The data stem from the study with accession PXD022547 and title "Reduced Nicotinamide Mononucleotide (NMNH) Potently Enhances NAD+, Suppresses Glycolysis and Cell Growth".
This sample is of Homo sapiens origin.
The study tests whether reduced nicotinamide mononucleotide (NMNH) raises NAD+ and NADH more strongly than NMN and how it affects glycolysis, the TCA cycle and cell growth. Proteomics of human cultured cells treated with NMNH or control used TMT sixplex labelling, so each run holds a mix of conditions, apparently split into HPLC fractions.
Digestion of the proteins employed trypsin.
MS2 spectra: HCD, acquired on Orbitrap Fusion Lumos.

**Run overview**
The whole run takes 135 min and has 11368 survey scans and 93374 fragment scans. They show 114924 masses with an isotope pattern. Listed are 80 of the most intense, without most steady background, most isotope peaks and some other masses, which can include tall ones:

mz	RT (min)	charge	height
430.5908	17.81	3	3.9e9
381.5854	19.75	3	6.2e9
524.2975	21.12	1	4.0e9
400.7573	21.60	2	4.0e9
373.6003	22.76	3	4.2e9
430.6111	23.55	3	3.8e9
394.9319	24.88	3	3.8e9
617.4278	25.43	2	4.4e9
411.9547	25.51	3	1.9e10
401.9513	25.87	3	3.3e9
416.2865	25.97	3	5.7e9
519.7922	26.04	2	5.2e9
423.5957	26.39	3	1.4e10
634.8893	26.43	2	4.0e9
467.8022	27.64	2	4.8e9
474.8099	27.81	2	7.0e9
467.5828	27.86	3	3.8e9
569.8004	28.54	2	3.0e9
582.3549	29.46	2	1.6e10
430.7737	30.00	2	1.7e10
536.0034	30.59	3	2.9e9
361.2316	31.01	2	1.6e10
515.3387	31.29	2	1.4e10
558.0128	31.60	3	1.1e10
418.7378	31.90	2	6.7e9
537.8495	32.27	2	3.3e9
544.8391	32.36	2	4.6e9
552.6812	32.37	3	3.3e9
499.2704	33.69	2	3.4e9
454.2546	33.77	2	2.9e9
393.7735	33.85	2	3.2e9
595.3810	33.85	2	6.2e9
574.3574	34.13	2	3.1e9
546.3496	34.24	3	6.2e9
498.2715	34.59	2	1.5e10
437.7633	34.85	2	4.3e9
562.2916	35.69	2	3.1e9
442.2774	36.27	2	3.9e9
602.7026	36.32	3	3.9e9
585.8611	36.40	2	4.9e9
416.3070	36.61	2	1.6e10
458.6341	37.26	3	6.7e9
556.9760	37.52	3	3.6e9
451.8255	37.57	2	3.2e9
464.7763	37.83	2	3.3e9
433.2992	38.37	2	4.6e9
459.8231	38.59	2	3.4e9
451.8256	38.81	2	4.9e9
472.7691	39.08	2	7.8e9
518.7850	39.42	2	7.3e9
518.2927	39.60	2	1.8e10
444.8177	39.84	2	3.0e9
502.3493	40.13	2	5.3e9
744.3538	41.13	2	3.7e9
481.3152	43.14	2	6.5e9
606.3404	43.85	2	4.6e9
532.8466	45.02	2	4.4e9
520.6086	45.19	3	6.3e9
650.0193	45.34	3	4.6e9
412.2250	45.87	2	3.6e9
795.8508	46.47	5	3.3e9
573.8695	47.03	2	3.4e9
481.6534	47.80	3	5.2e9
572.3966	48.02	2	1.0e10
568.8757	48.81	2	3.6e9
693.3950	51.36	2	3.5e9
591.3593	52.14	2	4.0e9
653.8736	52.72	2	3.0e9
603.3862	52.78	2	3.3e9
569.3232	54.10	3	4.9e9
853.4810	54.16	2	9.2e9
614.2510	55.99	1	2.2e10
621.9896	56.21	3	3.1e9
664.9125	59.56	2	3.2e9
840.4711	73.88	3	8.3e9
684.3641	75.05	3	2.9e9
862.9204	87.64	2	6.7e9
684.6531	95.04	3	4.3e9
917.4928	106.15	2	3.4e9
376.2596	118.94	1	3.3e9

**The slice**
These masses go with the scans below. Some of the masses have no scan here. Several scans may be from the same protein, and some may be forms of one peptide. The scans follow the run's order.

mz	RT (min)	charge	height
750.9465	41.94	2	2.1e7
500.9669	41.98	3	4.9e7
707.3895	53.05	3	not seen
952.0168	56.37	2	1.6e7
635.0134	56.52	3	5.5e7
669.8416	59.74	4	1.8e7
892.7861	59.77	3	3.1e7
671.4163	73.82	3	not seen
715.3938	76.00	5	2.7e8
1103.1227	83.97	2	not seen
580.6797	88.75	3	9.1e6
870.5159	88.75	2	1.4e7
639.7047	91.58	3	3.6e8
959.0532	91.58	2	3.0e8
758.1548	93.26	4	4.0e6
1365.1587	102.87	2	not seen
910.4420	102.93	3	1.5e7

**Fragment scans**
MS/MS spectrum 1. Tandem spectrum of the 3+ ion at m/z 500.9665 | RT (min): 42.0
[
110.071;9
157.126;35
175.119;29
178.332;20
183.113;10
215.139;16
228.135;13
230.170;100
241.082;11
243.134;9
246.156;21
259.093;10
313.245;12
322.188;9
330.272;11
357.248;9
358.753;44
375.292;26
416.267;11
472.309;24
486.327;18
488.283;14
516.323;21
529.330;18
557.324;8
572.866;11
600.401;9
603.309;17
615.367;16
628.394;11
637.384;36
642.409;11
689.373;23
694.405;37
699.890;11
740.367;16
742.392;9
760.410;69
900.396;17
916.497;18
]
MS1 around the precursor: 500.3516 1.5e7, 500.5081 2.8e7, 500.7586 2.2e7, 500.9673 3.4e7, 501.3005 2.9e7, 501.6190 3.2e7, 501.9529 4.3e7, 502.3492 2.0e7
Top hit: INK(tmt)GVATNWLR
Conf.: 99%
Protein: NADPH--cytochrome P450 reductase (POR, P16435)
Explained peaks: whole tag (230.170); y6 (760.410); y10²⁺ (694.405); y9²⁺ (637.384); y1 (175.119); y5 (689.373); internal-NK(tmt)G (529.330); y8 (916.497); b2 (228.135); internal-NK(tmt)GV (628.394); b4 (642.409)

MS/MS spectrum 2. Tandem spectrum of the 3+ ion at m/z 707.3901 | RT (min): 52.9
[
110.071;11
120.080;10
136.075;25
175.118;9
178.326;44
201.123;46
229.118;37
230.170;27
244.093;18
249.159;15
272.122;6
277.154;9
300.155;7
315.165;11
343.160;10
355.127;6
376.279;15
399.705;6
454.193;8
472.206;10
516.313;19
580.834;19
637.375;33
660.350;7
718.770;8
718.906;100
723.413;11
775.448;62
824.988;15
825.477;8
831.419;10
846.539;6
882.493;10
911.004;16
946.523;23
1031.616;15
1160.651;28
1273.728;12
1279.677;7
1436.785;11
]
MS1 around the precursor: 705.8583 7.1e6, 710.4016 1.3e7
Top hit: VEAGDVIYIEANSGAVK(tmt)R
Conf.: 99%
Protein: RuvB-like 1 (RUVBL1, Q9Y265)
Explained peaks: y11²⁺ (718.906); y12²⁺ (775.448); a2 (201.123); b2 (229.118); y10²⁺ (637.375); y9 (1160.651); whole tag (230.170); imm(Y) (136.075); y16²⁺ (946.523); y9²⁺ (580.834); y8²⁺ (516.313); internal-AGD (244.093); y15²⁺ (911.004); internal-IY-CO (249.159); y8 (1031.616); y13²⁺ (824.988); y10 (1273.728); y11 (1436.785); internal-SGAV (315.165); internal-AGDV (343.160); b5 (472.206); y14²⁺ (882.493); y1 (175.118); internal-IY (277.154); b5-H2O (454.193); b3 (300.155); internal-GDV (272.122); y6 (846.539)

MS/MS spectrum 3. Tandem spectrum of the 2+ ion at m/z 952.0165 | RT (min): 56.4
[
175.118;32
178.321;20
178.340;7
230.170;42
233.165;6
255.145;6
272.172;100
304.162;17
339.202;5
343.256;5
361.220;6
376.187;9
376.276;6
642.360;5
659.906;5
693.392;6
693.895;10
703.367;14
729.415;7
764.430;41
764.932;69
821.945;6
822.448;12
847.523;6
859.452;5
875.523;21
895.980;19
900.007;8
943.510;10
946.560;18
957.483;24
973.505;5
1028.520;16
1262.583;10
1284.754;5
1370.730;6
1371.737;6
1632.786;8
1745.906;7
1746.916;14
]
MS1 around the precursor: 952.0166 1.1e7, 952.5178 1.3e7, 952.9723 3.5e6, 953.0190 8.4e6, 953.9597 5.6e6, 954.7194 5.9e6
Top hit: IFDAAK(tmt)APIQWEER
Conf.: 99%
Protein: Isocitrate dehydrogenase [NAD] subunit alpha, mitochondrial (IDH3A, P50213)
Explained peaks: y11²⁺ iso1 (764.932); whole tag (230.170); y11²⁺ (764.430); y1 (175.118); y7 (957.483); b6 (875.523); b7 (946.560); y2 (304.162); y8 (1028.520); precursor-NH3²⁺ (943.510); b3 (376.187); a6 (847.523); a2 (233.165); y12²⁺ (821.945); y9²⁺ (693.392); b10 (1284.754); internal-PIQ (339.202)

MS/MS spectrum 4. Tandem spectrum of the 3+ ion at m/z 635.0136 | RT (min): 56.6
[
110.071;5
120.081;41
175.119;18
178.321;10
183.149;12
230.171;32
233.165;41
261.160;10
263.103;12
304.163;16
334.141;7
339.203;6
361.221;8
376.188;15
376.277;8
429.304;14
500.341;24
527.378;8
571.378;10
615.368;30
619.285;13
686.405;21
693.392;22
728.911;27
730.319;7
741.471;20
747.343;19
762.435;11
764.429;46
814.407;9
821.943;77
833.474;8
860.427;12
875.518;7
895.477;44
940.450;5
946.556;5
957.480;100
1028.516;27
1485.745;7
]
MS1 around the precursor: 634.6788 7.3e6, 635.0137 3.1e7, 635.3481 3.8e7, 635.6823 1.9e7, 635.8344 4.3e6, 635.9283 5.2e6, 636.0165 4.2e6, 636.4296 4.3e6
Same neutral mass as scan 3, at another charge and at about the same time. Shared peaks include that scan's b7, y1, y2, y7, y8, y9²⁺, y11²⁺ and y12²⁺.
Top hit: IFDAAK(tmt)APIQWEER
Conf.: 99%
Protein: Isocitrate dehydrogenase [NAD] subunit alpha, mitochondrial (IDH3A, P50213)
Explained peaks: y7 (957.480); y12²⁺ (821.943); y11²⁺ (764.429); y13²⁺ (895.477); a2 (233.165); imm(F) (120.081); whole tag (230.171); internal-DAAK(tmt) (615.368); y10²⁺ (728.911); y8 (1028.516); internal-AAK(tmt) (500.341); y9²⁺ (693.392); y5 (747.343); y1 (175.119); y2 (304.163); b3 (376.188); internal-AK(tmt) (429.304); y4 (619.285); y6 (860.427); internal-FD (263.103); b2 (261.160); internal-AAK(tmt)A (571.378); internal-FDA (334.141); b6 (875.518); y5-NH3 (730.319); internal-PIQ (339.203); b7 (946.556); y7-NH3 (940.450)

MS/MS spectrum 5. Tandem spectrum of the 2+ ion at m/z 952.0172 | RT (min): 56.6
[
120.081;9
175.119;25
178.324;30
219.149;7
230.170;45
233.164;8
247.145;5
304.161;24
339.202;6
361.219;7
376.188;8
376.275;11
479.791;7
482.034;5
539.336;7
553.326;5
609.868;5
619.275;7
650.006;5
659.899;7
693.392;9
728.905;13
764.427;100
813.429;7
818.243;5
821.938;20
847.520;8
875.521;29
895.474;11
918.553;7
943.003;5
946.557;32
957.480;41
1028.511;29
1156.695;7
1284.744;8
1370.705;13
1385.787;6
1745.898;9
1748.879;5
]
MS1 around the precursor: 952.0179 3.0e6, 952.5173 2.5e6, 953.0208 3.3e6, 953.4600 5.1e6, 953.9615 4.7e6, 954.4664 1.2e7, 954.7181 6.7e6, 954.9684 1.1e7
The same neutral mass as scan 4, at another charge and at about the same time. The peaks in common include that scan's y4, y7, y8, y9²⁺, y10²⁺, y11²⁺, y12²⁺ and y13²⁺.
Top hit: IFDAAK(tmt)APIQWEER
Conf.: 99%
Protein: Isocitrate dehydrogenase [NAD] subunit alpha, mitochondrial (IDH3A, P50213)
Explained peaks: y11²⁺ (764.427); whole tag (230.170); y7 (957.480); b7 (946.557); b6 (875.521); y8 (1028.511); y1 (175.119); y2 (304.161); y12²⁺ (821.938); y10²⁺ (728.905); y13²⁺ (895.474); imm(F) (120.081); y9²⁺ (693.392); b3 (376.188); a6 (847.520); a2 (233.164); b10 (1284.744); b9 (1156.695); y12-NH3²⁺ (813.429); y4 (619.275); y9 (1385.787); internal-PIQ (339.202); precursor-H2O²⁺ (943.003)

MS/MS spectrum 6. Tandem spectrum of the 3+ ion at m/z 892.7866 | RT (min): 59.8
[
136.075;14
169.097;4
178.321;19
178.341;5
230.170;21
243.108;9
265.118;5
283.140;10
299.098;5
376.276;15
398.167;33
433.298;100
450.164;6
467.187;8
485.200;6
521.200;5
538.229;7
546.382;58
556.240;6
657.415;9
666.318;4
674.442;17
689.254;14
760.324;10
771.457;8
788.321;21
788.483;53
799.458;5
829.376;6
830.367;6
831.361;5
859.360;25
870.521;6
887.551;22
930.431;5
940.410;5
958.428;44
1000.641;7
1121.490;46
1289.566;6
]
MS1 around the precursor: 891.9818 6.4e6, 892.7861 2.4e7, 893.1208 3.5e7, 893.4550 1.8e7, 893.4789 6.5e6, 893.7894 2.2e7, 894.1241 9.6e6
Top hit: YESGDHVAVYPANDSALVNQLGK(tmt)
Conf.: 99%
Protein: NADPH--cytochrome P450 reductase (POR, P16435)
Explained peaks: y2 (433.298); y3 (546.382); y5 (788.483); b10 (1121.490); b9 (958.428); internal-PAND (398.167); b8 (859.360); y6 (887.551); b7 (788.321); whole tag (230.170); y4 (674.442); y1 (376.276); imm(Y) (136.075); b6 (689.254); internal-PAN (283.140); a7 (760.324); y4-NH3 (657.415); internal-NQ (243.108); y5-NH3 (771.457); y7 (1000.641); internal-PANDSA (556.240); y6-NH3 (870.521); internal-PANDS (485.200); a9 (930.431); b9-H2O (940.410); a8 (831.361); a2 (265.118); internal-PA (169.097)

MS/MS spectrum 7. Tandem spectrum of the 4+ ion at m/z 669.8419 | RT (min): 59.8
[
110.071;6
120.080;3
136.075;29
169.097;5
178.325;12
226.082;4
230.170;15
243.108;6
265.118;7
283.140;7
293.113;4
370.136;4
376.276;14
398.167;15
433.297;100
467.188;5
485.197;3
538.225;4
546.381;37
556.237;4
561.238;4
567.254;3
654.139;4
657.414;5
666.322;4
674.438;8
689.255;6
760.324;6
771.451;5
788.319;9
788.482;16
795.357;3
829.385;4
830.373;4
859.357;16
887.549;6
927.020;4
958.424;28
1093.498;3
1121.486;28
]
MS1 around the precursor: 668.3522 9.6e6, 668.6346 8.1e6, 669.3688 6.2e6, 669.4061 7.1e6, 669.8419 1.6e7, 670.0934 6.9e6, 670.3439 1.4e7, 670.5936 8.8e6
Same neutral mass as scan 6, in a different charge state and at about the same time. Recurring here: scan 6's b9, b10, y1, y2, y3, y4, y5 and y6.
Top hit: YESGDHVAVYPANDSALVNQLGK(tmt)
Conf.: 99%
Protein: NADPH--cytochrome P450 reductase (POR, P16435)
Explained peaks: y2 (433.297); y3 (546.381); imm(Y) (136.075); b9 (958.424); b10 (1121.486); y5 (788.482); b8 (859.357); whole tag (230.170); internal-PAND (398.167); y1 (376.276); b7 (788.319); y4 (674.438); a2 (265.118); internal-PAN (283.140); internal-NQ (243.108); imm(H) (110.071); y6 (887.549); a7 (760.324); b6 (689.255); y5-NH3 (771.451); internal-PA (169.097); y4-NH3 (657.414); internal-PANDSA (556.237); b2 (293.113); internal-PANDS (485.197); a10 (1093.498)

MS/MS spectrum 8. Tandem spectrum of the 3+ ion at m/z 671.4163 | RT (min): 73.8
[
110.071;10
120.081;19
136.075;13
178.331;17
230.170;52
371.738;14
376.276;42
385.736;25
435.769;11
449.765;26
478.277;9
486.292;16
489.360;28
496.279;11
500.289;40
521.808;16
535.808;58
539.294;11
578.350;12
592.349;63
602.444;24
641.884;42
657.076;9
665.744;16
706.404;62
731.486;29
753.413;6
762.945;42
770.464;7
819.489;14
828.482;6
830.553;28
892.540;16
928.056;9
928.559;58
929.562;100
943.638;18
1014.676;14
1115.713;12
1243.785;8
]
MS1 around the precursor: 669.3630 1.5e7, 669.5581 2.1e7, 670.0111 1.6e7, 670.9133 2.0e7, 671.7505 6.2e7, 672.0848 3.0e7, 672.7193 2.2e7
Top hit: no confident match

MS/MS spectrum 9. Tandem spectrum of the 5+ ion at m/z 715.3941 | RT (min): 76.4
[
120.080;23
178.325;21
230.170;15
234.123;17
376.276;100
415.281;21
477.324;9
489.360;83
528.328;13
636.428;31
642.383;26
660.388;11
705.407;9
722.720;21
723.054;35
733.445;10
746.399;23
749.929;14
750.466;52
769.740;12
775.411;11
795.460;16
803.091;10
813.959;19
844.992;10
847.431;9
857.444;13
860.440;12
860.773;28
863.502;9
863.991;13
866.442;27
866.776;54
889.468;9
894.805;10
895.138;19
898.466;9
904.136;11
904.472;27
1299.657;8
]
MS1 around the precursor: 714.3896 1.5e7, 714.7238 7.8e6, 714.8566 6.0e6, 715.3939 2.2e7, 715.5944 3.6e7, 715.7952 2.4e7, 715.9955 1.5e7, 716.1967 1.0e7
Top hit: unidentified

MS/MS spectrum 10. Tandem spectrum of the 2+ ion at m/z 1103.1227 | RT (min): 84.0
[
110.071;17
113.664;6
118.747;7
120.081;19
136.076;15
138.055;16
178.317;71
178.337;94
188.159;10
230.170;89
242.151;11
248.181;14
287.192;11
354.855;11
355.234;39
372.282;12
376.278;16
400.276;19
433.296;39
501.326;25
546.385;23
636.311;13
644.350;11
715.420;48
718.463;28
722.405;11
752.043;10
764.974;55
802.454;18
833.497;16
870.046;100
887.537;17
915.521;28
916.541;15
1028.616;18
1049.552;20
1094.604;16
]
Top hit: (tmt)-GLTVDSILQTDDATLGK(tmt)
Conf.: 99%
Protein: Endonuclease III-like protein 1 (NTHL1, P78549)
Explained peaks: whole tag (230.170); b5 (715.420); internal-ILQ (355.234); y2 (433.296); b7 (915.521); y5 (718.463); b3 (501.326); y3 (546.385); y8 (1049.552); b2 (400.276); b8 (1028.616); b6 (802.454); a7 (887.537); y1 (376.278); precursor-NH3²⁺ (1094.604); y6 (833.497); a2 (372.282); b1 (287.192)

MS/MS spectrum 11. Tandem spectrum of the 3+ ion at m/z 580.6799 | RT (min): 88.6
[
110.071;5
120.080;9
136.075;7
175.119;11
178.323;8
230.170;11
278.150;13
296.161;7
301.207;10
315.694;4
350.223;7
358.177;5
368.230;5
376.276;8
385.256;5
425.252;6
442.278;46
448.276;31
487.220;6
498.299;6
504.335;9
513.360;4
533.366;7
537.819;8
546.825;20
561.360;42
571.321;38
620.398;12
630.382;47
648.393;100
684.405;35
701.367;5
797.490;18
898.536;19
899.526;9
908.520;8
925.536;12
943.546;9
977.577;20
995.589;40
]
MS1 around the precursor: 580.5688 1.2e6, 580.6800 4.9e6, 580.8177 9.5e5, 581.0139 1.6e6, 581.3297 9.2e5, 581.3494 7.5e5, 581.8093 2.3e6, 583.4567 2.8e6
Top hit: (tmt)-AFLSPPTLLEGPLR
Conf.: 99%
Protein: Isoform 6 of Melanoma inhibitory activity protein 2 (MIA2, Q96PC5-7) (or a close relative)
Explained peaks: b4 (648.393); b4-H2O (630.382); y4 (442.278); b3 (561.360); y9 (995.589); y5 (571.321); y6 (684.405); b2 (448.276); y10²⁺ (546.825); y9-H2O (977.577); y8 (898.536); y7 (797.490); internal-PPT-H2O (278.150); b7-H2O (925.536); a4 (620.398); y1 (175.119); whole tag (230.170); b1 (301.207); b7 (943.546); imm(F) (120.080); y10-H2O²⁺ (537.819); a3 (533.366); internal-PPT (296.161); y9²⁺ (498.299); y4-NH3 (425.252); y3 (385.256); y3-NH3 (368.230)

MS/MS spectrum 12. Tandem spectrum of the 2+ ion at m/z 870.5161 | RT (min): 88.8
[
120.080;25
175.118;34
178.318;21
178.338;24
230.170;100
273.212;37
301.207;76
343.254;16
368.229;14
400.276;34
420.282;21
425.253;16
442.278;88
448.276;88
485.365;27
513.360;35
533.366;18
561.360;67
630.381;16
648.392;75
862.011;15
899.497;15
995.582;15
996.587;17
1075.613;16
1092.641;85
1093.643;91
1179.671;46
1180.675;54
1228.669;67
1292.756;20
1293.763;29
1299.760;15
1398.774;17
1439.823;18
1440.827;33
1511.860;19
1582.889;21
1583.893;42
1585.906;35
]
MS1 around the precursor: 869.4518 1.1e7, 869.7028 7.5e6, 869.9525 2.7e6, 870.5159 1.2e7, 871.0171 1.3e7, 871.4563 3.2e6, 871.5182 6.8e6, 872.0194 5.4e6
The same neutral mass as scan 11, at another charge and at about the same time. The peaks in common include that scan's b1, b2, b3, b4, y1, y4 and y9.
Top hit: (tmt)-AFLSPPTLLEGPLR
Conf.: 99%
Protein: Isoform 6 of Melanoma inhibitory activity protein 2 (MIA2, Q96PC5-7) (or a close relative)
Explained peaks: whole tag (230.170); y10 iso1 (1093.643); y4 (442.278); b2 (448.276); y10 (1092.641); b1 (301.207); b4 (648.392); b3 (561.360); y11 iso1 (1180.675); y11 (1179.671); a1 (273.212); y1 (175.118); y12 iso1 (1293.763); imm(F) (120.080); a2 (420.282); y12 (1292.756); a3 (533.366); y13 (1439.823); y9 iso1 (996.587); y10-NH3 (1075.613); b4-H2O (630.381); y4-NH3 (425.253); precursor-NH3²⁺ (862.011); y9 (995.582); y3-NH3 (368.229)

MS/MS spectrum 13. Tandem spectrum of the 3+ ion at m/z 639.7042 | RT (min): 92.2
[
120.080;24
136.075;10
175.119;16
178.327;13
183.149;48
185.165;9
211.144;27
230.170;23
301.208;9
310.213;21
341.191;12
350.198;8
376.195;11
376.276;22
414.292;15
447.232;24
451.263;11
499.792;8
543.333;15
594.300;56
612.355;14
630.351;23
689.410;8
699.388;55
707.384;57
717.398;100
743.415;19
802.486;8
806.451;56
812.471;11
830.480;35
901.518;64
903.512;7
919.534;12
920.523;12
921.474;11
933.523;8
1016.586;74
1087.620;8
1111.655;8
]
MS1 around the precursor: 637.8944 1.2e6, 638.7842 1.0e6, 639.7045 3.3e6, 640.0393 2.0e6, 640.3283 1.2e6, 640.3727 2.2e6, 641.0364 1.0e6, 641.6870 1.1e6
Top hit: (tmt)-ALESSIAPIVIFASNR
Conf.: 99%
Protein: RuvB-like 1 (RUVBL1, Q9Y265)
Explained peaks: b5 (717.398); y9 (1016.586); b7 (901.518); y6 (707.384); y7 (806.451); y5 (594.300); b5-H2O (699.388); internal-PI-CO (183.149); b6 (830.480); internal-PI (211.144); imm(F) (120.080); y4 (447.232); whole tag (230.170); internal-PIV (310.213); y1 (175.119); b3 (543.333); b2 (414.292); b4-H2O (612.355); y8 (919.534); y3 (376.195); b6-H2O (812.471); y8-H2O²⁺ (451.263); b1 (301.208); b9 (1111.655); y9-H2O²⁺ (499.792); y10 (1087.620); a6 (802.486)

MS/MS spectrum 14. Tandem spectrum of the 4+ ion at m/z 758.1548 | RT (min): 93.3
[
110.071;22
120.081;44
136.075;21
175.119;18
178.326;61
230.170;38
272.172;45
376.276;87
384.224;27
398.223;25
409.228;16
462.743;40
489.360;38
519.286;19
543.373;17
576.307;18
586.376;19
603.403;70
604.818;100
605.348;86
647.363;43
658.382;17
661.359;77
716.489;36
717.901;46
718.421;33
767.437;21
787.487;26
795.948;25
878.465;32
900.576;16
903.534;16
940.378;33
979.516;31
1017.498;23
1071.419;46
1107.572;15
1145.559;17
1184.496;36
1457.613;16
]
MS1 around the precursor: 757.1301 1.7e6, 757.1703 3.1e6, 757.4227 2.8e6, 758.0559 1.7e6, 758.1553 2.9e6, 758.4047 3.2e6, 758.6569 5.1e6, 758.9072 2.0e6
Top hit: (tmt)-ELWHEINGLLVGFGQQTC(cam)LPVHPR
Conf.: 99%
Protein: Endonuclease III-like protein 1 (NTHL1, P78549)
Explained peaks: b8²⁺ (604.818); y5 (605.348); b9²⁺ (661.359); b10²⁺ (717.901); y2 (272.172); imm(F) (120.081); b5²⁺ (462.743); whole tag (230.170); y7 (878.465); y8 (979.516); b12²⁺ (795.948); b4²⁺ (398.223); imm(H) (110.071); b11²⁺ (767.437); b6²⁺ (519.286); b7²⁺ (576.307); y1 (175.119); b3 (658.382); y3 (409.228); y9 (1107.572)

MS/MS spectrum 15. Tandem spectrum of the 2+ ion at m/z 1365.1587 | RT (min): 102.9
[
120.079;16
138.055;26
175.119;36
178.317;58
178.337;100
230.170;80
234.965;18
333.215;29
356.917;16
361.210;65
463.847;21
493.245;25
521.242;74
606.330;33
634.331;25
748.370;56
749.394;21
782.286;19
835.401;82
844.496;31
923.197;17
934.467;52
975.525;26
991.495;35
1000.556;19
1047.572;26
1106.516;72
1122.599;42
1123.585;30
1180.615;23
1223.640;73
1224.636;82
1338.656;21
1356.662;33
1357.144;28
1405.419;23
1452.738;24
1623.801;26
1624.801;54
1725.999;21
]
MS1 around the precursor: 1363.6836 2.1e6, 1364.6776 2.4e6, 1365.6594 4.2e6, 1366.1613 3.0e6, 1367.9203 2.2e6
Top hit: (tmt)-MC(cam)INSVGN(deam)GDIDTPFEVSQFLR
Conf.: 90%
Protein: Translin-associated protein X (TSNAX, Q99598)
Explained peaks: y10 iso1 (1224.636); b5 (835.401); whole tag (230.170); b2 (521.242); y10 (1223.640); b8 (1106.516); b1 (361.210); b4 (748.370); b6 (934.467); y9 (1122.599); y1 (175.119); b7 (991.495); a3 (606.330); a1 (333.215); y14 (1623.801); a2 (493.245); b3 (634.331); y11 (1338.656); imm(F) (120.079)

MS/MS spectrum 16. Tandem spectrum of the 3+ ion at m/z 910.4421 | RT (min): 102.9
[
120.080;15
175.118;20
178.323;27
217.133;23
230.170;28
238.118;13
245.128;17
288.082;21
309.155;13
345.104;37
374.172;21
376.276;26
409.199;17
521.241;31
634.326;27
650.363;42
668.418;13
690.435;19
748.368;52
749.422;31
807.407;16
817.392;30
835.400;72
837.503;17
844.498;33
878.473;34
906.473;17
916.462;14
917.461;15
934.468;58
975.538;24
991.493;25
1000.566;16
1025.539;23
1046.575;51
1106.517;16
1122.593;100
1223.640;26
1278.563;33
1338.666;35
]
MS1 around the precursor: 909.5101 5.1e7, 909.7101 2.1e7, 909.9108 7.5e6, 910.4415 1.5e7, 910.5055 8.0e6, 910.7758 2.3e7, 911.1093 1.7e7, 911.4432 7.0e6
The same neutral mass as scan 15, in a different charge state and at about the same time. The peaks in common include that scan's b5, b6, b7, b8, y1, y9, y10 and y11.
Top hit: (tmt)-MC(cam)INSVGN(deam)GDIDTPFEVSQFLR
Conf.: 98%
Protein: Translin-associated protein X (TSNAX, Q99598)
Explained peaks: y9 (1122.593); b5 (835.400); b6 (934.468); b4 (748.368); y5 (650.363); internal-GN(deam)GD (345.104); y11 (1338.666); y7 (878.473); b10 (1278.563); b2 (521.241); b5-H2O (817.392); whole tag (230.170); b3 (634.326); y10 (1223.640); b7 (991.493); y8 (1025.539); internal-PF-CO (217.133); internal-PFE (374.172); internal-N(deam)GD (288.082); y1 (175.118); a6 (906.473); internal-PF (245.128); b8 (1106.517); a5 (807.407); imm(F) (120.080); b6-H2O iso1 (917.461); b6-H2O (916.462)

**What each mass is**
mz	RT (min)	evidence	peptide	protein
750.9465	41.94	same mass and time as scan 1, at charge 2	INK(tmt)GVATNWLR	POR
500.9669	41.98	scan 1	INK(tmt)GVATNWLR	POR
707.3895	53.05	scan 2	VEAGDVIYIEANSGAVK(tmt)R	RUVBL1
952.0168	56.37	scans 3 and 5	IFDAAK(tmt)APIQWEER	IDH3A
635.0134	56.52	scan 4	IFDAAK(tmt)APIQWEER	IDH3A
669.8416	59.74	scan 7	YESGDHVAVYPANDSALVNQLGK(tmt)	POR
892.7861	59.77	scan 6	YESGDHVAVYPANDSALVNQLGK(tmt)	POR
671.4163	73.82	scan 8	unknown	-
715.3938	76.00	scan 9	unknown	-
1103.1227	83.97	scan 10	(tmt)-GLTVDSILQTDDATLGK(tmt)	NTHL1
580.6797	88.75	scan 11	(tmt)-AFLSPPTLLEGPLR	MIA2 (or a close relative)
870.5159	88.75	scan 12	(tmt)-AFLSPPTLLEGPLR	MIA2 (or a close relative)
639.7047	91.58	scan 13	(tmt)-ALESSIAPIVIFASNR	RUVBL1
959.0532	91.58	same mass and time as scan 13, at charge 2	(tmt)-ALESSIAPIVIFASNR	RUVBL1
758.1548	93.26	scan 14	(tmt)-ELWHEINGLLVGFGQQTC(cam)LPVHPR	NTHL1
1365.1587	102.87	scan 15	(tmt)-MC(cam)INSVGN(deam)GDIDTPFEVSQFLR	TSNAX
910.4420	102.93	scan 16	(tmt)-MC(cam)INSVGN(deam)GDIDTPFEVSQFLR	TSNAX

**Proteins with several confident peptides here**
- Scans 1, 6 and 7: 2 peptides of NADPH--cytochrome P450 reductase (POR, P16435). These scans cover residues 314-336 and 485-495 of its 677 residues.
- Scans 2 and 13: 2 peptides of RuvB-like 1 (RUVBL1, Q9Y265). These scans cover residues 185-202 and 318-333 of its 456 residues.
- Scans 10 and 14: 2 peptides of Endonuclease III-like protein 1 (NTHL1, P78549). These scans cover residues 150-166 and 265-288 of its 304 residues.